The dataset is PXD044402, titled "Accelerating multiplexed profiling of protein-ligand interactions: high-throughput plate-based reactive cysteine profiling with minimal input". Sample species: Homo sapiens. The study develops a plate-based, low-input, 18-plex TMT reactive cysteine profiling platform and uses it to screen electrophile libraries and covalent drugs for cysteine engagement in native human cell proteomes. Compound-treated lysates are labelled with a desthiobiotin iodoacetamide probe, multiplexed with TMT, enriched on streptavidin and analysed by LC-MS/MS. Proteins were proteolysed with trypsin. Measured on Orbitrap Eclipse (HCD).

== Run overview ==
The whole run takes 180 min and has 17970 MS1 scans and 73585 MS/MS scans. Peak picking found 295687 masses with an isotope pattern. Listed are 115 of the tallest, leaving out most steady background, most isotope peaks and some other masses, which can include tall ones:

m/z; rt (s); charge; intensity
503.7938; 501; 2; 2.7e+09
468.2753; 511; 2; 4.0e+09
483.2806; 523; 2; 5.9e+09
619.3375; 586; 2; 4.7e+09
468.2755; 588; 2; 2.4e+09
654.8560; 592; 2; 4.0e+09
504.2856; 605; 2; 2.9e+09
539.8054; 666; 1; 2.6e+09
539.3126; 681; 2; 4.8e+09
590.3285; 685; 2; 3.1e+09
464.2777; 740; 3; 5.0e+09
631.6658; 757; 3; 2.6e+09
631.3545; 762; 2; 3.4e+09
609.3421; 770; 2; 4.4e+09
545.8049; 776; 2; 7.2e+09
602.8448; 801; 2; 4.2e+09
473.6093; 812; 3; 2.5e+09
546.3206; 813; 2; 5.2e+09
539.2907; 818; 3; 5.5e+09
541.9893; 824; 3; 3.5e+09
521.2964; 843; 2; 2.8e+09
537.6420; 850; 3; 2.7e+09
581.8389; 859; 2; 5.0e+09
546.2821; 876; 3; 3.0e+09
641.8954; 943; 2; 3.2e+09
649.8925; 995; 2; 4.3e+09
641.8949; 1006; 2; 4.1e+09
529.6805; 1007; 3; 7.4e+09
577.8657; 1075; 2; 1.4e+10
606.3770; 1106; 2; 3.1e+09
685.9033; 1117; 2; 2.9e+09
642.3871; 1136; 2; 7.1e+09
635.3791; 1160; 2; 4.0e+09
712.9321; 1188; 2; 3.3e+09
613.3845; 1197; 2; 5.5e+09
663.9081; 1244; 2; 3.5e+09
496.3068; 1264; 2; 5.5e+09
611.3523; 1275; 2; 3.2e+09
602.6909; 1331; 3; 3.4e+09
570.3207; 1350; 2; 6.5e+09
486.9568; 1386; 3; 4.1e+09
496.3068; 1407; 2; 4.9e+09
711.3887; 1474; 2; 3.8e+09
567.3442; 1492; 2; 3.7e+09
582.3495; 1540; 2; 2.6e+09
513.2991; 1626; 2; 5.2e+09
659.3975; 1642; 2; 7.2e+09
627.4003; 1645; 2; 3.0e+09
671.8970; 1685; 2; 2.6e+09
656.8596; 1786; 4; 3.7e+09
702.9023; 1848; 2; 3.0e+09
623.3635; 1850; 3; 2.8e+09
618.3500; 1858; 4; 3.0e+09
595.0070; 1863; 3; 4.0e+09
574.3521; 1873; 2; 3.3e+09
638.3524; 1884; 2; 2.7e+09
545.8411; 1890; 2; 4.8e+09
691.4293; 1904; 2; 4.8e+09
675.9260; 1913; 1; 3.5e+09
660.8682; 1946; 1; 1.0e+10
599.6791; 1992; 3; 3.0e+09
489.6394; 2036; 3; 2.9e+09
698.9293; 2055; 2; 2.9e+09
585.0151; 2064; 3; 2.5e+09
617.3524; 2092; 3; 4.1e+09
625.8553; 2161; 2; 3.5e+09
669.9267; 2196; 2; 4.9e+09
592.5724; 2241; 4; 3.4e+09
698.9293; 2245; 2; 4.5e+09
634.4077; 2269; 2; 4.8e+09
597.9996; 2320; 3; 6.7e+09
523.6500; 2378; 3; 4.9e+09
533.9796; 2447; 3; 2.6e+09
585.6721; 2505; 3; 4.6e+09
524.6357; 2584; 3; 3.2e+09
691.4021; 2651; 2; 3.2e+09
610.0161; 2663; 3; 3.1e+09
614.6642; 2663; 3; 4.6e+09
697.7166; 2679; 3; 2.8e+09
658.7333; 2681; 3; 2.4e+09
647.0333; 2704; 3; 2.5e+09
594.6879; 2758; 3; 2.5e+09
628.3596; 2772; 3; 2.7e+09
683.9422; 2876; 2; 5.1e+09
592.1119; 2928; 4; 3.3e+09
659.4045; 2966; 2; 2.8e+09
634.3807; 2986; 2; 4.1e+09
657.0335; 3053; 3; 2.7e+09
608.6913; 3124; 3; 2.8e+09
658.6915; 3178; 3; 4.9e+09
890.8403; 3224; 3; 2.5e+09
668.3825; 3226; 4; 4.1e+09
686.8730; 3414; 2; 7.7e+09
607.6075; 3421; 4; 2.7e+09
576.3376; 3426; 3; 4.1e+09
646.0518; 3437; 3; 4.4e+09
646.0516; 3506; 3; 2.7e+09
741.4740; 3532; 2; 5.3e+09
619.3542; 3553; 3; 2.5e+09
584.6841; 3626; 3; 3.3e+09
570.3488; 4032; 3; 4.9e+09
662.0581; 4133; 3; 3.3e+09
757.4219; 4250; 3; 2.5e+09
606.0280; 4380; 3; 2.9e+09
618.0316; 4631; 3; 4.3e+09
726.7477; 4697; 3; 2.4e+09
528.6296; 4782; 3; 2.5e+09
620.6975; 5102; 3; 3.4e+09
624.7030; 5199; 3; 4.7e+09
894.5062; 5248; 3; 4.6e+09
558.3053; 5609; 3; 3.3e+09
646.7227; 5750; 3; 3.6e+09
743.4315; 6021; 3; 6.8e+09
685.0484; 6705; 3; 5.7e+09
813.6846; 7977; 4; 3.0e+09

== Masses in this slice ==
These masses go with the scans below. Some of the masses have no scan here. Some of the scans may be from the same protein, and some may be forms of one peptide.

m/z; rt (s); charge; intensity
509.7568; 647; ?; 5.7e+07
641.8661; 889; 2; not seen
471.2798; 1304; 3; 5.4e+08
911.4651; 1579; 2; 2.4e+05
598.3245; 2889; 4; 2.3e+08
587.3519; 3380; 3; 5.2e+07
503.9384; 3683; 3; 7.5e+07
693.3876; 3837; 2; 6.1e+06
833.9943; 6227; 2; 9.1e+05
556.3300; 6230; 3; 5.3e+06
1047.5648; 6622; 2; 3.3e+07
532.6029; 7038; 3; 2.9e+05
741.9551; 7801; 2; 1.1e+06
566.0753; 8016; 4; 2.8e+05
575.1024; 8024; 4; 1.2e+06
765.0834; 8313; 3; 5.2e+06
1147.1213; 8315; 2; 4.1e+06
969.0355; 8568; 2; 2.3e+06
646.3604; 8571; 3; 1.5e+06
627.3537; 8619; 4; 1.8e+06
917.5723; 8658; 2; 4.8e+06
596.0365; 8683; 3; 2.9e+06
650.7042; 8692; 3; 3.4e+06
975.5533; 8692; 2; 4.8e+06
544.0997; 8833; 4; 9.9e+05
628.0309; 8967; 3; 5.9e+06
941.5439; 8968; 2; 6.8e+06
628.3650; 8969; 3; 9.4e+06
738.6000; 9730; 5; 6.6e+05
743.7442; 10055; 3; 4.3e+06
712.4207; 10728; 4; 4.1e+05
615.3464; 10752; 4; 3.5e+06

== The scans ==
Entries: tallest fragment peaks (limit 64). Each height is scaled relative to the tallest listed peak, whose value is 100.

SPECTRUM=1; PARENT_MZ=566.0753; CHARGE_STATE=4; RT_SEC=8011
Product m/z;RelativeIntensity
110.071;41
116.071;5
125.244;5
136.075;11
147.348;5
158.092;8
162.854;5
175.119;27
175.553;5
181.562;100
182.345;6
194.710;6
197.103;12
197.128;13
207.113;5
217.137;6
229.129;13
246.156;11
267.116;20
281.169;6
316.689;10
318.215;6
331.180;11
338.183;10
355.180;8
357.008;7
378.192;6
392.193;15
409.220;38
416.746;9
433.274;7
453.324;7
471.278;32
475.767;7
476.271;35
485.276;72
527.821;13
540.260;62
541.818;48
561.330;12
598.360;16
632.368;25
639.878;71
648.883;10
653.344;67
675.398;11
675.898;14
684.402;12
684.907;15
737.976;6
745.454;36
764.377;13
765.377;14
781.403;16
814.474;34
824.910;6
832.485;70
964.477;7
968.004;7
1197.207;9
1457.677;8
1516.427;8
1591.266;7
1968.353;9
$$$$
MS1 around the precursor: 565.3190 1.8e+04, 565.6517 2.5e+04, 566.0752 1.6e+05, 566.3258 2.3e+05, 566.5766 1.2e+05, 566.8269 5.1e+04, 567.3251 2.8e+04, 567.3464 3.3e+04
Interpreted peaks:
175.12  y1
246.16  y2
409.22  y3
540.26  y4
653.34  y5
781.40  y6
433.27  b1
561.33  b2
632.37  b3
745.45  b4
832.49  b5
485.28  b6^2
541.82  b7^2
598.36  b8^2
648.88  b9^2
684.40  b10^2
158.09  y1-NH3
229.13  y2-NH3
392.19  y3-NH3
764.38  y6-NH3
814.47  b5-H2O
476.27  b6-H2O^2
639.88  b9-H2O^2
675.40  b10-H2O^2
338.18  int LSH
110.07  immonium H
136.08  immonium Y
675.90  b10-H2O^2 13C
684.91  b10^2 13C
Leading candidate: [TMTpro]-QQALSHILTALQIMYAR
Certainty: very high
Lower-ranked matches: none close
Protein: E3 ubiquitin-protein ligase HERC2 (HERC2, O95714)

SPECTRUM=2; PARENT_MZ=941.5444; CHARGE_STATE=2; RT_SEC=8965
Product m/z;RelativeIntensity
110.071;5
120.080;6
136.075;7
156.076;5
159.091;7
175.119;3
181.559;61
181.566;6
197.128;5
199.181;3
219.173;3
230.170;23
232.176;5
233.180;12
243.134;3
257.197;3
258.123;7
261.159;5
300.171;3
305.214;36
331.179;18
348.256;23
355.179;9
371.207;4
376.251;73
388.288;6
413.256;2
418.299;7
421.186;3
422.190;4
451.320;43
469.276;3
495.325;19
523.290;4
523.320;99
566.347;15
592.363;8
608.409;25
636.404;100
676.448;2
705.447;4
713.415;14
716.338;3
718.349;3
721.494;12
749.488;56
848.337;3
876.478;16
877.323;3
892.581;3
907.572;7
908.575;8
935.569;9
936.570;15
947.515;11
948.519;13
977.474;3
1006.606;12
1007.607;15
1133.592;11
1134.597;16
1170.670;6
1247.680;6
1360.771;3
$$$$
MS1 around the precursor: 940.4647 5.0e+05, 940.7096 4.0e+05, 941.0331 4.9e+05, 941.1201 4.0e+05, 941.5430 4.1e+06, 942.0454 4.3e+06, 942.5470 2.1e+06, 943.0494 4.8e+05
Interpreted peaks:
451.32  y1
566.35  y2
713.42  y3
876.48  y4
947.52  y5
1133.59  y6
376.25  b1
523.32  b2
636.40  b3
749.49  b4
935.57  b5
1006.61  b6
348.26  a1
495.33  a2
608.41  a3
721.49  a4
907.57  a5
258.12  int WA
261.16  int FL
300.17  int IW
371.21  int IWA
413.26  int LIW
421.19  int WAY
120.08  immonium F
136.08  immonium Y
159.09  immonium W
305.21  intact tag
908.58  a5 13C
948.52  y5 13C
Leading candidate: [TMTpro]-AFLIWAYFDK[TMTpro]
Certainty: very high
Lower-ranked matches: none close
Protein: m-AAA protease-interacting protein 1, mitochondrial (MAIP1, Q8WWC4)

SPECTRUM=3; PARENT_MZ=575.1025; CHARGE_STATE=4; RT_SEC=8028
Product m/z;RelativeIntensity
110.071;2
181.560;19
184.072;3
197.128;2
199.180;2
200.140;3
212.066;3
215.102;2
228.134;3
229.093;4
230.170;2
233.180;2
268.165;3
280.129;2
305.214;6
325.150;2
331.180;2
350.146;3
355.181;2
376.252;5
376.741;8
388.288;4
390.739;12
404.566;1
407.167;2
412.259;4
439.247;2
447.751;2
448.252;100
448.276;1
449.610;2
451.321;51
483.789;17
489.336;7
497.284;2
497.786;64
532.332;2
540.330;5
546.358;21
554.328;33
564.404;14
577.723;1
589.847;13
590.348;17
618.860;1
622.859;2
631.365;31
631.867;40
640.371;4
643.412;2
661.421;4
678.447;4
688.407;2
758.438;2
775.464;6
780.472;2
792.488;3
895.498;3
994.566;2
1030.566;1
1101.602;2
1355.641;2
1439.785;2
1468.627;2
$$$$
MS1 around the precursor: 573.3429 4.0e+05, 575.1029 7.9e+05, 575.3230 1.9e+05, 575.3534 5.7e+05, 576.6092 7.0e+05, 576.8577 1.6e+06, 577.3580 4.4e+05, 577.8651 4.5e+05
Interpreted peaks:
451.32  y1
564.40  y2
678.45  y3
792.49  y4
376.25  b1
489.34  b2
546.36  b3
643.41  b4
780.47  b5
390.74  b5^2
895.50  b6
448.25  b6^2
994.57  b7
497.79  b7^2
554.33  b8^2
589.85  b9^2
640.37  b10^2
661.42  y3-NH3
775.46  y4-NH3
439.25  b6-H2O^2
631.37  b10-H2O^2
200.14  int LN-CO
215.10  int DV
228.13  int LN
229.09  int NN
268.17  int IGP
350.15  int PHD
407.17  int GPHD
110.07  immonium H
305.21  intact tag
590.35  b9^2 13C
631.87  b10-H2O^2 13C
Leading candidate: [TMTpro]-AIGPHDVLATLLNNLK[TMTpro]
Certainty: very high
Lower-ranked matches: none close
Protein: Splicing factor 3B subunit 1 (SF3B1, O75533)

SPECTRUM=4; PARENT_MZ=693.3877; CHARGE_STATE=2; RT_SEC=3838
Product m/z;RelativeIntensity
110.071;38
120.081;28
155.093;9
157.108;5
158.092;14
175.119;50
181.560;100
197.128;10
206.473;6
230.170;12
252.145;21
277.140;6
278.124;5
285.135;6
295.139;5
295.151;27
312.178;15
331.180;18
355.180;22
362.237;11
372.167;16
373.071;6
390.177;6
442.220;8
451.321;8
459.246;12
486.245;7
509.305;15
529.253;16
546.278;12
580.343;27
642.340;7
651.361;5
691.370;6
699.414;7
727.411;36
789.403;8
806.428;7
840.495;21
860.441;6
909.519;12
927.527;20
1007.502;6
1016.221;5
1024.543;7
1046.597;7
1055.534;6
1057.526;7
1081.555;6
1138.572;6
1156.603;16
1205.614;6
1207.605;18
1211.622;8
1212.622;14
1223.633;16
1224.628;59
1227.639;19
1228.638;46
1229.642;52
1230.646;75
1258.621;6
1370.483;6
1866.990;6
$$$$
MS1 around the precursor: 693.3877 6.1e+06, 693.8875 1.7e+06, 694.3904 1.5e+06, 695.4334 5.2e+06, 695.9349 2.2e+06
Interpreted peaks:
175.12  y1
312.18  y2
459.25  y3
546.28  y4
806.43  y6
1024.54  y8
362.24  b1
509.31  b2
580.34  b3
727.41  b4
840.50  b5
927.53  b6
157.11  y1-H2O
158.09  y1-NH3
295.15  y2-NH3
442.22  y3-NH3
529.25  y4-NH3
642.34  y5-NH3
789.40  y6-NH3
860.44  y7-NH3
1007.50  y8-NH3
909.52  b6-H2O
699.41  a4
372.17  int SFH
110.07  immonium H
120.08  immonium F
Leading candidate: [TMTpro]-GFAFISFHR
Certainty: very high
Lower-ranked matches: none close
Protein: Eukaryotic translation initiation factor 3 subunit G (EIF3G, O75821)

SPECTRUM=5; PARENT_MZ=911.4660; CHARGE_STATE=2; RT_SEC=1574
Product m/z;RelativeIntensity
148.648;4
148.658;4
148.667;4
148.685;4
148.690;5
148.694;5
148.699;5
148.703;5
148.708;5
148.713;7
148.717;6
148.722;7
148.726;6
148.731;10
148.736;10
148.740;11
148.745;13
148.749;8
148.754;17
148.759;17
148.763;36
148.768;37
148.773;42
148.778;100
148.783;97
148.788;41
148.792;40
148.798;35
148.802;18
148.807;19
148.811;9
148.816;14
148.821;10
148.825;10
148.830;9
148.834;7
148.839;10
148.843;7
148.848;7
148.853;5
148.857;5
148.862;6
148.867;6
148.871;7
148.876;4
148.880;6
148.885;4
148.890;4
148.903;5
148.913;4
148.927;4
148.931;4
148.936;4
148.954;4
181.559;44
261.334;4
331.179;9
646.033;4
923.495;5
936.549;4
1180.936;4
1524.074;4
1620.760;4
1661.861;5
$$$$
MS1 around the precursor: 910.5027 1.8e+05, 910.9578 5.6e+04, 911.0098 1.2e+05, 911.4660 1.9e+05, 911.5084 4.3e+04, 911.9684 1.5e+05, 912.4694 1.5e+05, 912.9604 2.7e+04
Interpreted peaks: none made
Leading candidate: unassigned

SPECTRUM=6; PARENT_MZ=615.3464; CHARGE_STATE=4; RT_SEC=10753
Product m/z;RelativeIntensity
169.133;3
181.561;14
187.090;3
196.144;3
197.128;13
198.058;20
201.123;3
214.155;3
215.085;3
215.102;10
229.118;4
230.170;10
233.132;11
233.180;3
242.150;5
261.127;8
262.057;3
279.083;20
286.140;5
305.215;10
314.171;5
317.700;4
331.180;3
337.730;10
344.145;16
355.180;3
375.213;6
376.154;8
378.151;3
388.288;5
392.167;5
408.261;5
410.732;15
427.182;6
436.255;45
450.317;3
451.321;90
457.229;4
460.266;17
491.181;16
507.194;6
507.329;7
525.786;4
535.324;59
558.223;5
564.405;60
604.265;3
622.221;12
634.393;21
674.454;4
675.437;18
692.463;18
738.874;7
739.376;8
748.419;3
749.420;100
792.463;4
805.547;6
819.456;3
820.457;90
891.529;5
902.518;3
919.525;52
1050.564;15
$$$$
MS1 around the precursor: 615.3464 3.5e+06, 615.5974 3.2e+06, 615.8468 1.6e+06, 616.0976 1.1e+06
Interpreted peaks:
451.32  y1
564.41  y2
692.46  y3
805.55  y4
436.26  b1
535.32  b2
634.39  b3
749.42  b4
820.46  b5
919.53  b6
1050.56  b7
674.45  y3-H2O
675.44  y3-NH3
408.26  a1
507.33  a2
792.46  a5
891.53  a6
201.12  int LD-CO
214.16  int LQ-CO
215.10  int VD
229.12  int LD
233.13  int M[Oxidation]L-CO
242.15  int LQ
261.13  int M[Oxidation]L
279.08  int MM[Oxidation]
286.14  int VDA
314.17  int VVD
344.15  int LDD
376.15  int M[Oxidation]LD
378.15  int VMM[Oxidation]
392.17  int MM[Oxidation]L
457.23  int LDDL
491.18  int M[Oxidation]LDD
507.19  int MM[Oxidation]LD
305.22  intact tag
Leading candidate: [TMTpro]-MVVDAVMM[Oxidation]LDDLLQLK[TMTpro]
Certainty: very high
Lower-ranked matches: none close
Protein: T-complex protein 1 subunit eta (CCT7, Q99832)

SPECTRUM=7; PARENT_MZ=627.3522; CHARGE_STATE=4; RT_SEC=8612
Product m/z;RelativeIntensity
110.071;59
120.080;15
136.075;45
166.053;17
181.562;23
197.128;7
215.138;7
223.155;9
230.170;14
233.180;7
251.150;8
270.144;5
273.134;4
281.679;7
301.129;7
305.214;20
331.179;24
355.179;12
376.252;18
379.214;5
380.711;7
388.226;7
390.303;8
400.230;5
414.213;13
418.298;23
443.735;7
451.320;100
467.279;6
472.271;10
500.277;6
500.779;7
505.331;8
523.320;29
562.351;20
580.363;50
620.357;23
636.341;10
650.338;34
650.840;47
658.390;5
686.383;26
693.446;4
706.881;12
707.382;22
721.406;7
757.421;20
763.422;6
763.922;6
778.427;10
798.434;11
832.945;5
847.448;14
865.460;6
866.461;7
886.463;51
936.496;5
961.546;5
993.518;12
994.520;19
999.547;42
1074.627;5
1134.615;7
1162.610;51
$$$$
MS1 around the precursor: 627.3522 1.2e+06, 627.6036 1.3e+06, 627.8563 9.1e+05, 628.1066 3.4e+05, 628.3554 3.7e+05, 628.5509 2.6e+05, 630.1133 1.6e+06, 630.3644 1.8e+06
Interpreted peaks:
451.32  y1
580.36  y2
693.45  y3
376.25  b1
523.32  b2
686.38  b3
757.42  b4
886.46  b5
999.55  b6
1162.61  b7
650.34  b8^2
706.88  b9^2
763.42  b10^2
562.35  y2-H2O
281.68  y2-H2O^2
658.39  a3
1134.62  a7
223.16  int HI-CO
251.15  int HI
273.13  int YH-CO
301.13  int YH
414.21  int LYH
110.07  immonium H
120.08  immonium F
136.08  immonium Y
305.21  intact tag
650.84  b8^2 13C
763.92  b10^2 13C
Leading candidate: [TMTpro]-AFYAELYHIISSNLEK[TMTpro]
Certainty: very high
Lower-ranked matches: none close
Protein: Proteasome activator complex subunit 2 (PSME2, Q9UL46)

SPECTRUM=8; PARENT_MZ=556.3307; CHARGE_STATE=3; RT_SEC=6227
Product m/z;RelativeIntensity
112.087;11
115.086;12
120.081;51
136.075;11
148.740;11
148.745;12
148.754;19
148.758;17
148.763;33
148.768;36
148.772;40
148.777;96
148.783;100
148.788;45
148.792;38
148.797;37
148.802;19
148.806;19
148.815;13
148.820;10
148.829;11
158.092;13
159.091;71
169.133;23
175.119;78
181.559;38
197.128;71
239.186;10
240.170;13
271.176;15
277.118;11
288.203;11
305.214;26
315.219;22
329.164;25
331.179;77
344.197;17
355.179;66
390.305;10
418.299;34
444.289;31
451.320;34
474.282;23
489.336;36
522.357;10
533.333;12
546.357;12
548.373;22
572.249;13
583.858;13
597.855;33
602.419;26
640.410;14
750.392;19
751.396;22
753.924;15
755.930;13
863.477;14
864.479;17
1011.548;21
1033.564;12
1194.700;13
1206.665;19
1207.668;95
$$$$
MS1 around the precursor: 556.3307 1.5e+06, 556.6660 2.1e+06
Interpreted peaks:
175.12  y1
288.20  y2
474.28  y3
750.39  y5
863.48  y6
1206.67  y9
158.09  y1-NH3
271.18  y2-NH3
640.41  b3-NH3
112.09  immonium R-NH3
120.08  immonium F
159.09  immonium W
305.21  intact tag
Leading candidate: [TMTpro]-RPVFIFEWLR
Certainty: very high
Lower-ranked matches: none close
Protein: HEAT repeat-containing protein 5B (HEATR5B, Q9P2D3)

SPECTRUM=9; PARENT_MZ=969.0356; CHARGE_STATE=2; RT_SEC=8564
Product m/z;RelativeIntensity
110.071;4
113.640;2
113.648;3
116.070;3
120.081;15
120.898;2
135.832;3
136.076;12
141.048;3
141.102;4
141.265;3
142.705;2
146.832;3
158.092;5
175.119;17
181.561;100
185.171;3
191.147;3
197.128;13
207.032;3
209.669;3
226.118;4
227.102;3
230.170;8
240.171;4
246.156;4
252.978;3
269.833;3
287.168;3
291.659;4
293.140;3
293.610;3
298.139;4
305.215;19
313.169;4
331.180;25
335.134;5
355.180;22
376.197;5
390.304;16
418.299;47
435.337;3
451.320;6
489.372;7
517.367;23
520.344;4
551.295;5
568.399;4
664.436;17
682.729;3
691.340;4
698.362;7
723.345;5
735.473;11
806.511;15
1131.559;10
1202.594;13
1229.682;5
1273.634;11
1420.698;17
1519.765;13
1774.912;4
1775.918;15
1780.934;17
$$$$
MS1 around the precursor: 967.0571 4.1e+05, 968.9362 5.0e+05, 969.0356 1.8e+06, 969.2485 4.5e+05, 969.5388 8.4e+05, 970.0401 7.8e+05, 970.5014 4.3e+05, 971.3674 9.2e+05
Interpreted peaks:
175.12  y1
246.16  y2
551.30  y5
698.36  y6
1131.56  y10
1202.59  y11
1273.63  y12
1420.70  y13
1519.77  y14
418.30  b1
517.37  b2
664.44  b3
735.47  b4
806.51  b5
158.09  y1-NH3
376.20  y3-NH3
390.30  a1
489.37  a2
335.13  int YGN
120.08  immonium F
136.08  immonium Y
305.22  intact tag
Leading candidate: [TMTpro]-LVFAAYGNVFSAFAR
Certainty: very high
Lower-ranked matches: none close
Protein: WD repeat-containing protein 36 (WDR36, Q8NI36)

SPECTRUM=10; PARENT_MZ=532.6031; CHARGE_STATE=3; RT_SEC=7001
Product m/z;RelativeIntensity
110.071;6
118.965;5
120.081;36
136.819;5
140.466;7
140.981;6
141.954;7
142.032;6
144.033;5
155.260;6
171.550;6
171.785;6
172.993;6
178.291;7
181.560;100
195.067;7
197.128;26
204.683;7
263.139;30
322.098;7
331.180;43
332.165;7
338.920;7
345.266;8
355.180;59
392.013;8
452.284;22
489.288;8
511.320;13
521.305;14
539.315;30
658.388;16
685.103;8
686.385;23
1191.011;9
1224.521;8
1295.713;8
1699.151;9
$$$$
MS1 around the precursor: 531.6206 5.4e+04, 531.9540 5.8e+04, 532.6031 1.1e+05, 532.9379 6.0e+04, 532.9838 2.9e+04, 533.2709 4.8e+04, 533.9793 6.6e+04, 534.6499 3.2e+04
Interpreted peaks: none made
Leading candidate: unknown

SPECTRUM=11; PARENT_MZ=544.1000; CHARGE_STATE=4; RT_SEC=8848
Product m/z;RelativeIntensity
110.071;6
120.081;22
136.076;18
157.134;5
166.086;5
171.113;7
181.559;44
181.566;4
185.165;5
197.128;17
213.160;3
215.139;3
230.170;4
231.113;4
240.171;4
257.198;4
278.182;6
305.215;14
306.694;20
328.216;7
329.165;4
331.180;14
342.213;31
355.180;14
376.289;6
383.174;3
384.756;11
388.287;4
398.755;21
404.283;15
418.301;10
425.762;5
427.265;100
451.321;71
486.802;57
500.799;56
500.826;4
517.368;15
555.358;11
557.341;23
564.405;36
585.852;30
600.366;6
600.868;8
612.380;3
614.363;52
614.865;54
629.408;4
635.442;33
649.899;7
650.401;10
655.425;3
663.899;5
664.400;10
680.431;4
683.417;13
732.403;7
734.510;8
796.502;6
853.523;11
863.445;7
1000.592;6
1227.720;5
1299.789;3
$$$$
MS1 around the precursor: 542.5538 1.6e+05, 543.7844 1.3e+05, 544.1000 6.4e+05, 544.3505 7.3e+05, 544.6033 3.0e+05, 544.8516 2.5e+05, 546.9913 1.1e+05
Interpreted peaks:
451.32  y1
564.41  y2
635.44  y3
734.51  y4
418.30  b1
555.36  b2
278.18  b2^2
612.38  b3
306.69  b3^2
683.42  b4
342.21  b4^2
796.50  b5
398.76  b5^2
853.52  b6
427.27  b6^2
1000.59  b7
500.80  b7^2
557.34  b8^2
585.85  b9^2
1227.72  b10
614.36  b10^2
663.90  b11^2
655.43  a4
171.11  int LG
185.17  int VL-CO
213.16  int VL
110.07  immonium H
120.08  immonium F
305.22  intact tag
614.87  b10^2 13C
Leading candidate: [TMTpro]-IHGALGFLGGVLVALK[TMTpro]
Certainty: very high
Lower-ranked matches: none close
Protein: Transmembrane protein 115 (TMEM115, Q12893)

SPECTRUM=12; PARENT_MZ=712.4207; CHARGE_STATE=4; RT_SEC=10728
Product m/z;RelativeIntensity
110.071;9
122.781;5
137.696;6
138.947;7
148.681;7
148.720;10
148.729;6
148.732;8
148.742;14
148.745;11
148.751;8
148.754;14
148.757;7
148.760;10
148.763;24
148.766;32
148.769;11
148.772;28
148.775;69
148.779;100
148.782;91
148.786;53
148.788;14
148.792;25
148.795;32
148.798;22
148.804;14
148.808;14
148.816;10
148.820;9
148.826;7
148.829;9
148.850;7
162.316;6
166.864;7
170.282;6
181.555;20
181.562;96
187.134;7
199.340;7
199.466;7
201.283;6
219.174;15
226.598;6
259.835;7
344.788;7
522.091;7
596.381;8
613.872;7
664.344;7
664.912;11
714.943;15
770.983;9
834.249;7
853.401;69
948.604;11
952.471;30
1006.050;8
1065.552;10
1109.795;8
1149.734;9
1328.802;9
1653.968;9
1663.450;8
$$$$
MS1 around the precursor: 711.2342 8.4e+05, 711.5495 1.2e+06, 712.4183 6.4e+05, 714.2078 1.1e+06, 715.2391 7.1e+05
Interpreted peaks:
596.38  y7^2
1328.80  y8
664.91  y8^2
770.98  y10^2
853.40  b5
952.47  b6
1065.55  b7
110.07  immonium H
Leading candidate: [TMTpro]-GFNDDVLLQIVHFLLNRPK[TMTpro]
Certainty: high
Lower-ranked matches: none close
Protein: Large ribosomal subunit protein mL65 (MRPS30, Q9NP92)

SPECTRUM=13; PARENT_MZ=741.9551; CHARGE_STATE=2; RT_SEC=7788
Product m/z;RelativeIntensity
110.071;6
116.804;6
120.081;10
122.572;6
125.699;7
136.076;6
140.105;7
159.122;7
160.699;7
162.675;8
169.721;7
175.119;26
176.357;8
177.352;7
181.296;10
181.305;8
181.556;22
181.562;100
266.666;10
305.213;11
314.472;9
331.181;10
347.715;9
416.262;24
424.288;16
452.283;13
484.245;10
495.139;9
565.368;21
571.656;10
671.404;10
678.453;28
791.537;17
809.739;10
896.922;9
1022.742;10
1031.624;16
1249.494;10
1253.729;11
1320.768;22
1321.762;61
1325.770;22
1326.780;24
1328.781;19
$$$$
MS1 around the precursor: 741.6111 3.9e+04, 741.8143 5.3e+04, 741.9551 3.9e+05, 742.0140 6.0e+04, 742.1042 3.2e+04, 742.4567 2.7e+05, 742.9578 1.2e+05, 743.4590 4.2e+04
Interpreted peaks:
175.12  y1
416.26  y3
1031.62  y8
452.28  b1
565.37  b2
678.45  b3
791.54  b4
424.29  a1
120.08  immonium F
305.21  intact tag
Leading candidate: [TMTpro]-FIIIFEQIR
Certainty: very high
Lower-ranked matches: none close
Protein: Sterol O-acyltransferase 1 (SOAT1, P35610)

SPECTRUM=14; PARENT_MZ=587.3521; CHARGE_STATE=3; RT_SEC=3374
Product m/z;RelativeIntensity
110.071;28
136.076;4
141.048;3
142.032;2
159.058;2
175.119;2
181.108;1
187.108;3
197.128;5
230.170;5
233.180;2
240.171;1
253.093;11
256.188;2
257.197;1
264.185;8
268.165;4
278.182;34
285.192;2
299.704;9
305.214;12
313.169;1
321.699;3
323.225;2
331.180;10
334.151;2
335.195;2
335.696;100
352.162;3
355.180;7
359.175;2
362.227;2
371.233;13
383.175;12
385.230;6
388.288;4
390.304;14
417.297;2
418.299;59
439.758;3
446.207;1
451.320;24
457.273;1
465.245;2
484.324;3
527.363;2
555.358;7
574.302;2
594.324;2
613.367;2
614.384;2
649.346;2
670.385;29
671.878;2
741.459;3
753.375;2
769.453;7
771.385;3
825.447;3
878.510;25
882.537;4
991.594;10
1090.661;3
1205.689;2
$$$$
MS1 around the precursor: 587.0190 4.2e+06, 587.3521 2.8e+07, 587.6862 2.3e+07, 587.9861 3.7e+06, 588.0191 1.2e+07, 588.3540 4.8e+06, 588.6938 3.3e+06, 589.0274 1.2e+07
Interpreted peaks: none made
Leading candidate: unassigned

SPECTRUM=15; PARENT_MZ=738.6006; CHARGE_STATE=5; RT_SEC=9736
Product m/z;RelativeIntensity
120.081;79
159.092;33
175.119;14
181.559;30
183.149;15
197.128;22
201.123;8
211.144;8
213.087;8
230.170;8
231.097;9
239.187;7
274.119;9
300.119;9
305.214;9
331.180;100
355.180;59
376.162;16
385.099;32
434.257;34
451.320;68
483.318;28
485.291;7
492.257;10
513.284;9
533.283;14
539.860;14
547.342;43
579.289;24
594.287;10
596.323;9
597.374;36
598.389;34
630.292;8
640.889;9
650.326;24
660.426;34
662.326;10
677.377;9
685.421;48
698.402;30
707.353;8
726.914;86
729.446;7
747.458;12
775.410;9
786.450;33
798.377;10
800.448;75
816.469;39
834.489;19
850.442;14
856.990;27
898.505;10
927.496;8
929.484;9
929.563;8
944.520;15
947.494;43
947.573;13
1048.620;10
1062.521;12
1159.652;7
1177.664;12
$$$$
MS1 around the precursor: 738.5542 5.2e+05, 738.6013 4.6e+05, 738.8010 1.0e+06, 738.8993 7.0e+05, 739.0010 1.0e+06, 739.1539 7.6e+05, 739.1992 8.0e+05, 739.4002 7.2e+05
Interpreted peaks:
451.32  y1
598.39  y2
685.42  y3
816.47  y4
944.52  y5
483.32  b3^2
539.86  b4^2
597.37  b5^2
640.89  b6^2
698.40  b7^2
726.91  b8^2
800.45  b9^2
856.99  b10^2
927.50  y5-NH3
898.51  b11-H2O^2
201.12  int LS
213.09  int TE-H2O
231.10  int TE
274.12  int SW
120.08  immonium F
159.09  immonium W
305.21  intact tag
Leading candidate: [TMTpro]-K[TMTpro]IDLDSDGFLTESELSSWIQMSFK[TMTpro]
Certainty: very high
Lower-ranked matches: none close
Protein: Reticulocalbin-2 (RCN2, Q14257)

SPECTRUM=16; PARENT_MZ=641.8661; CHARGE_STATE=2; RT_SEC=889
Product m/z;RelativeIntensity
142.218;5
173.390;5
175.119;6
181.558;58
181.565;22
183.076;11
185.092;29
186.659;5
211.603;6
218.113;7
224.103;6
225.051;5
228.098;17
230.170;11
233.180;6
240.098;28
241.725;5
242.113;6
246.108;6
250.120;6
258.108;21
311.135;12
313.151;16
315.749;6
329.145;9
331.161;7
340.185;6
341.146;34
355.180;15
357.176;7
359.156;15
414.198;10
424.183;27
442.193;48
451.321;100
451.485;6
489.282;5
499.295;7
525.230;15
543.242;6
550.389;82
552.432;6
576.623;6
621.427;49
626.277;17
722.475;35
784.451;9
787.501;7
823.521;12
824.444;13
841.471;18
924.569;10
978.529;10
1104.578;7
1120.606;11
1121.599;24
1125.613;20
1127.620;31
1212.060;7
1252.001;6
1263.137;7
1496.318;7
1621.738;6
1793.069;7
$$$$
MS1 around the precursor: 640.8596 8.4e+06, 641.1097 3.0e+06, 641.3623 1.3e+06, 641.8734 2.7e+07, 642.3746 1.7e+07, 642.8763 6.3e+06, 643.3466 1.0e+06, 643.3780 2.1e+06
Interpreted peaks:
451.32  y1
550.39  y2
621.43  y3
722.48  y4
823.52  y5
924.57  y6
258.11  b3
359.16  b4
183.08  b2-H2O
240.10  b3-H2O
341.15  b4-H2O
442.19  b5-H2O
543.24  b6-H2O
331.16  a4
228.10  int SGT-H2O
246.11  int SGT
Leading candidate: [Acetyl]-ASGTTTTAVK[TMTpro]
Certainty: high
Lower-ranked matches: none close
Protein: S-methyl-5'-thioadenosine phosphorylase (MTAP, Q13126)

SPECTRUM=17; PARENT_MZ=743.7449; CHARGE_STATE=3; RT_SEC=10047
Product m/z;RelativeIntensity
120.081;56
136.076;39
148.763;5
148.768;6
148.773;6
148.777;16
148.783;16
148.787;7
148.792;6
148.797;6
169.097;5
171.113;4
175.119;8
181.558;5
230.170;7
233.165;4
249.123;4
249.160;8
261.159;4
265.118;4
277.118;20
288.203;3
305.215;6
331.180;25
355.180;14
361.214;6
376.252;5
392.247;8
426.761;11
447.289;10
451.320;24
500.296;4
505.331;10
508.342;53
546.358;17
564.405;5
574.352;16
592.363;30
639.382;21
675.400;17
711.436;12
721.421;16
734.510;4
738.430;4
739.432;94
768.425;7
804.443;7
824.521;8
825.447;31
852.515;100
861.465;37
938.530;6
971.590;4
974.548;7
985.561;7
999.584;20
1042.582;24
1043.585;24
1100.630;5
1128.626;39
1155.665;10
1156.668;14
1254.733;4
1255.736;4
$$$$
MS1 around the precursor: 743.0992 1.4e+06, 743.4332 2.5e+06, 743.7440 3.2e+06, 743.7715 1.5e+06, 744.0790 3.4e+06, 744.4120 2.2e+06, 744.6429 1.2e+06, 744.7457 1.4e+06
Interpreted peaks:
451.32  y1
508.34  y2
639.38  y3
768.43  y4
825.45  y5
938.53  y6
392.25  b1
505.33  b2
592.36  b3
739.43  b4
852.52  b5
999.58  b6
1128.63  b7
574.35  b3-H2O
721.42  b4-H2O
711.44  a4
824.52  a5
971.59  a6
1100.63  a7
171.11  int IG
233.17  int FL-CO
249.12  int FE-CO
261.16  int FL
277.12  int FE
120.08  immonium F
136.08  immonium Y
305.22  intact tag
Leading candidate: [TMTpro]-SLSFLFEYIGEMGK[TMTpro]
Certainty: very high
Lower-ranked matches: none close
Protein: Splicing factor 3B subunit 1 (SF3B1, O75533)

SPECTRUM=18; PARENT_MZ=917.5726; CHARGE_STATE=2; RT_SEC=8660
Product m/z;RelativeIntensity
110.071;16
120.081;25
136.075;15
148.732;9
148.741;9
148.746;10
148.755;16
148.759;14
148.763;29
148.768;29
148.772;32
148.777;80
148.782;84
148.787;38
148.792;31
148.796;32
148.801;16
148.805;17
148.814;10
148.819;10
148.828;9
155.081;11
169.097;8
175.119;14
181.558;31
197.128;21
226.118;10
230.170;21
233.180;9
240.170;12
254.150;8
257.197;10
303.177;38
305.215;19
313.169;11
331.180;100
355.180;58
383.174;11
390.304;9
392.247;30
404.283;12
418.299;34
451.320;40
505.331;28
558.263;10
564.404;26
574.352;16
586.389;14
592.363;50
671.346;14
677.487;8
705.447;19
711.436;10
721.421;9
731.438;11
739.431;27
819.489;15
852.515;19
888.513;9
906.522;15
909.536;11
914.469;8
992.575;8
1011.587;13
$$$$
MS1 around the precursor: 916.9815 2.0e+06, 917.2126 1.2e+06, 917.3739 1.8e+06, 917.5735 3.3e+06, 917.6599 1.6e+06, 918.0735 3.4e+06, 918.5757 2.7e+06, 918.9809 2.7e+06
Interpreted peaks:
451.32  y1
564.40  y2
677.49  y3
392.25  b1
505.33  b2
592.36  b3
739.43  b4
852.52  b5
909.54  b6
574.35  b3-H2O
721.42  b4-H2O
992.58  b7-H2O
711.44  a4
120.08  immonium F
305.22  intact tag
Leading candidate: [TMTpro]-SLSFLGTFILK[TMTpro]
Certainty: very high
Lower-ranked matches: none close
Protein: UDP-N-acetylglucosamine--dolichyl-phosphate N-acetylglucosaminephosphotransferase (DPAGT1, Q9H3H5)

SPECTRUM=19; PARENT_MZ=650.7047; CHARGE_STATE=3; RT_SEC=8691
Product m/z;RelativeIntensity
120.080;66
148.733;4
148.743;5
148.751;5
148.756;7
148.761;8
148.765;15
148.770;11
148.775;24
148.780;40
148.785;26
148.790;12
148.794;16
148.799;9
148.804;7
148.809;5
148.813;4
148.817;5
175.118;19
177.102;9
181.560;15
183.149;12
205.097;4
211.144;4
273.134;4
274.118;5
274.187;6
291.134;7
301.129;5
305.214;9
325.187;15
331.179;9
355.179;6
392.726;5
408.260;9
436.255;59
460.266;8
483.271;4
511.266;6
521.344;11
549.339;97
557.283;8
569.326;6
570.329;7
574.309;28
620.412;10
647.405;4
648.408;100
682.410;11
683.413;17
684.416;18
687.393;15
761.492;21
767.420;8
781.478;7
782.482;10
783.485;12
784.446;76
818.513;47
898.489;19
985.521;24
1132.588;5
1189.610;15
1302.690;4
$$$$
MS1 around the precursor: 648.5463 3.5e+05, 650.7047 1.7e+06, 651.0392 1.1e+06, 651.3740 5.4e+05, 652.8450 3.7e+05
Interpreted peaks:
175.12  y1
274.19  y2
460.27  y3
574.31  y4
687.39  y5
784.45  y6
392.73  y6^2
898.49  y7
985.52  y8
1132.59  y9
1189.61  y10
1302.69  y11
436.26  b1
549.34  b2
648.41  b3
761.49  b4
818.51  b5
557.28  y4-NH3
767.42  y6-NH3
408.26  a1
521.34  a2
620.41  a3
177.10  int GF-CO
183.15  int PI-CO
205.10  int GF
211.14  int PI
273.13  int NW-CO
301.13  int NW
325.19  int NPI
511.27  int PINW
120.08  immonium F
305.21  intact tag
Leading candidate: [TMTpro]-MIVLGFSNPINWVR
Certainty: very high
Lower-ranked matches: none close
Protein: m-AAA protease-interacting protein 1, mitochondrial (MAIP1, Q8WWC4)

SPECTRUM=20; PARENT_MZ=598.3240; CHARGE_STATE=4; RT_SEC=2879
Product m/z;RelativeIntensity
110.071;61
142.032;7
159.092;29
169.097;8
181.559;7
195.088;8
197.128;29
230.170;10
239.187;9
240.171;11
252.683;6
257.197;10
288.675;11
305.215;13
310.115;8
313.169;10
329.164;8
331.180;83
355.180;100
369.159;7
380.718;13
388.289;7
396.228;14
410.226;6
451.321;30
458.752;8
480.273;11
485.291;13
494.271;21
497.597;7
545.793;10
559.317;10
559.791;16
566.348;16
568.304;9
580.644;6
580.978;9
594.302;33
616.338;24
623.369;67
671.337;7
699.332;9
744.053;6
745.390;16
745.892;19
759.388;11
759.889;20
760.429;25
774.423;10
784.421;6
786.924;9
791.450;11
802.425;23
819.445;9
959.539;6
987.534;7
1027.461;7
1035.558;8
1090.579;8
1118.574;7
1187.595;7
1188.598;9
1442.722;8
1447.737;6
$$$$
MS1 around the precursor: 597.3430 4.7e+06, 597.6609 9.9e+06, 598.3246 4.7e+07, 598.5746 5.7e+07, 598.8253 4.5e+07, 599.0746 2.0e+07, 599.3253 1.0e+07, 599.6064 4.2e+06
Interpreted peaks: none made
Leading candidate: no reliable match

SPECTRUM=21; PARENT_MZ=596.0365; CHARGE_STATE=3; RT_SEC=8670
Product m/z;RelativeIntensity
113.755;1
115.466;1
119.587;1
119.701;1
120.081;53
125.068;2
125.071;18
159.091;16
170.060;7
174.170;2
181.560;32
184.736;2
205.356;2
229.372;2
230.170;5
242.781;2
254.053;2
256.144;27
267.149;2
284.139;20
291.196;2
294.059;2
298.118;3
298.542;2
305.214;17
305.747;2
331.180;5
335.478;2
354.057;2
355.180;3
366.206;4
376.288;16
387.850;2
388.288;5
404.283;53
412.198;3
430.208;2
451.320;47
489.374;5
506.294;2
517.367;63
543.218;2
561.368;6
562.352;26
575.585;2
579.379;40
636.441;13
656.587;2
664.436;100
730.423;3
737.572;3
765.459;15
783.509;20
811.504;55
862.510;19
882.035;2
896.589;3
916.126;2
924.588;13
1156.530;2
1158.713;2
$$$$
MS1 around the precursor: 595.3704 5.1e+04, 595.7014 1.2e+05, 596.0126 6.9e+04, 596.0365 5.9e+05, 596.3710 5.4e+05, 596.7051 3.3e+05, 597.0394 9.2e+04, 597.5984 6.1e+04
Interpreted peaks:
451.32  y1
579.38  y2
765.46  y3
862.51  y4
404.28  b1
517.37  b2
664.44  b3
811.50  b4
924.59  b5
561.37  y2-H2O
562.35  y2-NH3
376.29  a1
489.37  a2
636.44  a3
783.51  a4
896.59  a5
256.14  int PW-CO
284.14  int PW
412.20  int PWQ
120.08  immonium F
159.09  immonium W
305.21  intact tag
Leading candidate: [TMTpro]-VIFFLPWQK[TMTpro]
Certainty: very high
Lower-ranked matches: none close
Protein: Glycerol-3-phosphate dehydrogenase, mitochondrial (GPD2, P43304)

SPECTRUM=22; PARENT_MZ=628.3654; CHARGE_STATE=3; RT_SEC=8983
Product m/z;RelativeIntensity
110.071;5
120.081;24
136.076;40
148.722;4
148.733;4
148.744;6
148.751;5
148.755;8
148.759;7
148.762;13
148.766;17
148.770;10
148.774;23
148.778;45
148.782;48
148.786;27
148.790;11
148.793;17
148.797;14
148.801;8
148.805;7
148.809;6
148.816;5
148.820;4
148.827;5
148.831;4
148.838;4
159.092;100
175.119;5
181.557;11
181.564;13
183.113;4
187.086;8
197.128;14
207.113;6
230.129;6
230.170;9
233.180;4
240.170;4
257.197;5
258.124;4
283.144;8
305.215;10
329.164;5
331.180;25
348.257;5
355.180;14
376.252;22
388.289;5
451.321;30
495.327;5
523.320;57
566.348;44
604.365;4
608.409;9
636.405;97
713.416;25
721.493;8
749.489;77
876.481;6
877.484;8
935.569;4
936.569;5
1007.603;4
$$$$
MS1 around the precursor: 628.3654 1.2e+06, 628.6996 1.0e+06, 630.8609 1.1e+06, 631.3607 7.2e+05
Interpreted peaks:
451.32  y1
566.35  y2
713.42  y3
876.48  y4
376.25  b1
523.32  b2
636.41  b3
749.49  b4
935.57  b5
348.26  a1
495.33  a2
608.41  a3
721.49  a4
230.13  int WA-CO
258.12  int WA
120.08  immonium F
136.08  immonium Y
159.09  immonium W
305.22  intact tag
877.48  y4 13C
936.57  b5 13C
Leading candidate: [TMTpro]-AFLIWAYFDK[TMTpro] via the M+1 peak
Certainty: very high
Lower-ranked matches: none close
Protein: m-AAA protease-interacting protein 1, mitochondrial (MAIP1, Q8WWC4)

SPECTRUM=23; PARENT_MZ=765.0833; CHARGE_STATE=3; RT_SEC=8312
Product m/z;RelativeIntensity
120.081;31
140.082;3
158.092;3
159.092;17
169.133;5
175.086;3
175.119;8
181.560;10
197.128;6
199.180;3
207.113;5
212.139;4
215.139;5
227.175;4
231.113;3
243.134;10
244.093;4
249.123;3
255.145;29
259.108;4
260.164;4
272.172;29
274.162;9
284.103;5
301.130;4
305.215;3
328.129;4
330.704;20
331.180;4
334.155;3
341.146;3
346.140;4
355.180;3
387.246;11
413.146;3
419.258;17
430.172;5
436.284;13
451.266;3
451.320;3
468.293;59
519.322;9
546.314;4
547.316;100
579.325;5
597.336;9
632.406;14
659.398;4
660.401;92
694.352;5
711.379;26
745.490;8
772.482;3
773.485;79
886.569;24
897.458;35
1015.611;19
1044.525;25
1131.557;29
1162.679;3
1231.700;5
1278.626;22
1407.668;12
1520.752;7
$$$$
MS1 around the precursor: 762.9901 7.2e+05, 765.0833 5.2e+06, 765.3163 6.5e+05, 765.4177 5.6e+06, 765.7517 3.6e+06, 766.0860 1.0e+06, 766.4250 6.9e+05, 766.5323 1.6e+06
Interpreted peaks:
175.12  y1
272.17  y2
468.29  y4
597.34  y5
711.38  y6
897.46  y7
1044.53  y8
1131.56  y9
1278.63  y10
1407.67  y11
1520.75  y12
419.26  b1
547.32  b2
660.40  b3
773.49  b4
886.57  b5
1015.61  b6
1162.68  b7
158.09  y1-NH3
255.15  y2-NH3
451.27  y4-NH3
579.33  y5-H2O
694.35  y6-NH3
1231.70  b8-H2O
519.32  a2
632.41  a3
745.49  a4
169.13  int PV-CO
197.13  int PV
199.18  int LL-CO
215.14  int LE-CO
227.18  int LL
243.13  int LE
244.09  int NE
301.13  int WN
334.16  int FW
341.15  int NEP
430.17  int WNE
120.08  immonium F
159.09  immonium W
305.22  intact tag
Leading candidate: [TMTpro]-NQLLLEFSFWNEPVPR
Certainty: very high
Lower-ranked matches: none close
Protein: Protein NipSnap homolog 2 (NIPSNAP2, O75323)

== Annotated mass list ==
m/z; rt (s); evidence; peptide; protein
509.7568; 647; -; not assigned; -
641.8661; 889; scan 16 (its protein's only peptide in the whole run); [Acetyl]-ASGTTTTAVK[TMTpro]; MTAP (rests on one peptide)
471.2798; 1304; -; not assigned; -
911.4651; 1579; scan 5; not assigned; -
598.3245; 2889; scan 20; not assigned; -
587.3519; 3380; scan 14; not assigned; -
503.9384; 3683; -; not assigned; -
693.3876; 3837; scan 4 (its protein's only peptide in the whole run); [TMTpro]-GFAFISFHR; EIF3G (rests on one peptide)
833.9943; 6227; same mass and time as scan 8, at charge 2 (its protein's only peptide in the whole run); [TMTpro]-RPVFIFEWLR; HEATR5B (rests on one peptide)
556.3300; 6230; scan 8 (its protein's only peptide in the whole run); [TMTpro]-RPVFIFEWLR; HEATR5B (rests on one peptide)
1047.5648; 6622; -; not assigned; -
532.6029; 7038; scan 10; not assigned; -
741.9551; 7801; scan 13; [TMTpro]-FIIIFEQIR; SOAT1
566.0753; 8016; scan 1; [TMTpro]-QQALSHILTALQIMYAR; HERC2
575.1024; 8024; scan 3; [TMTpro]-AIGPHDVLATLLNNLK[TMTpro]; SF3B1
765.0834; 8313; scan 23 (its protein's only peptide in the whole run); [TMTpro]-NQLLLEFSFWNEPVPR; NIPSNAP2 (rests on one peptide)
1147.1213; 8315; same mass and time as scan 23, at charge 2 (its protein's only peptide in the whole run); [TMTpro]-NQLLLEFSFWNEPVPR; NIPSNAP2 (rests on one peptide)
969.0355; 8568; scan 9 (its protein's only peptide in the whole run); [TMTpro]-LVFAAYGNVFSAFAR; WDR36 (rests on one peptide)
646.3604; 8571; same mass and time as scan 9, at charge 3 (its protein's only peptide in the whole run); [TMTpro]-LVFAAYGNVFSAFAR; WDR36 (rests on one peptide)
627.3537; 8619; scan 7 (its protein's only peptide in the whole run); [TMTpro]-AFYAELYHIISSNLEK[TMTpro]; PSME2 (rests on one peptide)
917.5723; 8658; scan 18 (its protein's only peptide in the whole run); [TMTpro]-SLSFLGTFILK[TMTpro]; DPAGT1 (rests on one peptide)
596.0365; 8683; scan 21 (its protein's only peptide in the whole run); [TMTpro]-VIFFLPWQK[TMTpro]; GPD2 (rests on one peptide)
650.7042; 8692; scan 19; [TMTpro]-MIVLGFSNPINWVR; MAIP1
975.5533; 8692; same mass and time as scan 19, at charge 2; [TMTpro]-MIVLGFSNPINWVR; MAIP1
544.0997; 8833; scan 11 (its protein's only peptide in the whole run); [TMTpro]-IHGALGFLGGVLVALK[TMTpro]; TMEM115 (rests on one peptide)
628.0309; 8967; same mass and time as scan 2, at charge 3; [TMTpro]-AFLIWAYFDK[TMTpro]; MAIP1
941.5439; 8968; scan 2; [TMTpro]-AFLIWAYFDK[TMTpro]; MAIP1
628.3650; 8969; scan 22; [TMTpro]-AFLIWAYFDK[TMTpro] via the M+1 peak; MAIP1
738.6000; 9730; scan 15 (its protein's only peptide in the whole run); [TMTpro]-K[TMTpro]IDLDSDGFLTESELSSWIQMSFK[TMTpro]; RCN2 (rests on one peptide)
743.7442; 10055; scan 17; [TMTpro]-SLSFLFEYIGEMGK[TMTpro]; SF3B1
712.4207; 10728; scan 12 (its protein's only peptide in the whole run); [TMTpro]-GFNDDVLLQIVHFLLNRPK[TMTpro]; MRPS30 (rests on one peptide)
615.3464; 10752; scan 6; [TMTpro]-MVVDAVMM[Oxidation]LDDLLQLK[TMTpro]; CCT7

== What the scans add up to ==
- Scans 2, 19 and 22: 2 peptides of m-AAA protease-interacting protein 1, mitochondrial (MAIP1, Q8WWC4). These scans cover residues 110-123 and 128-137 of its 291 residues.
- Scans 3 and 17: 2 peptides of Splicing factor 3B subunit 1 (SF3B1, O75533). These scans cover residues 1087-1102 and 1150-1163 of its 1304 residues.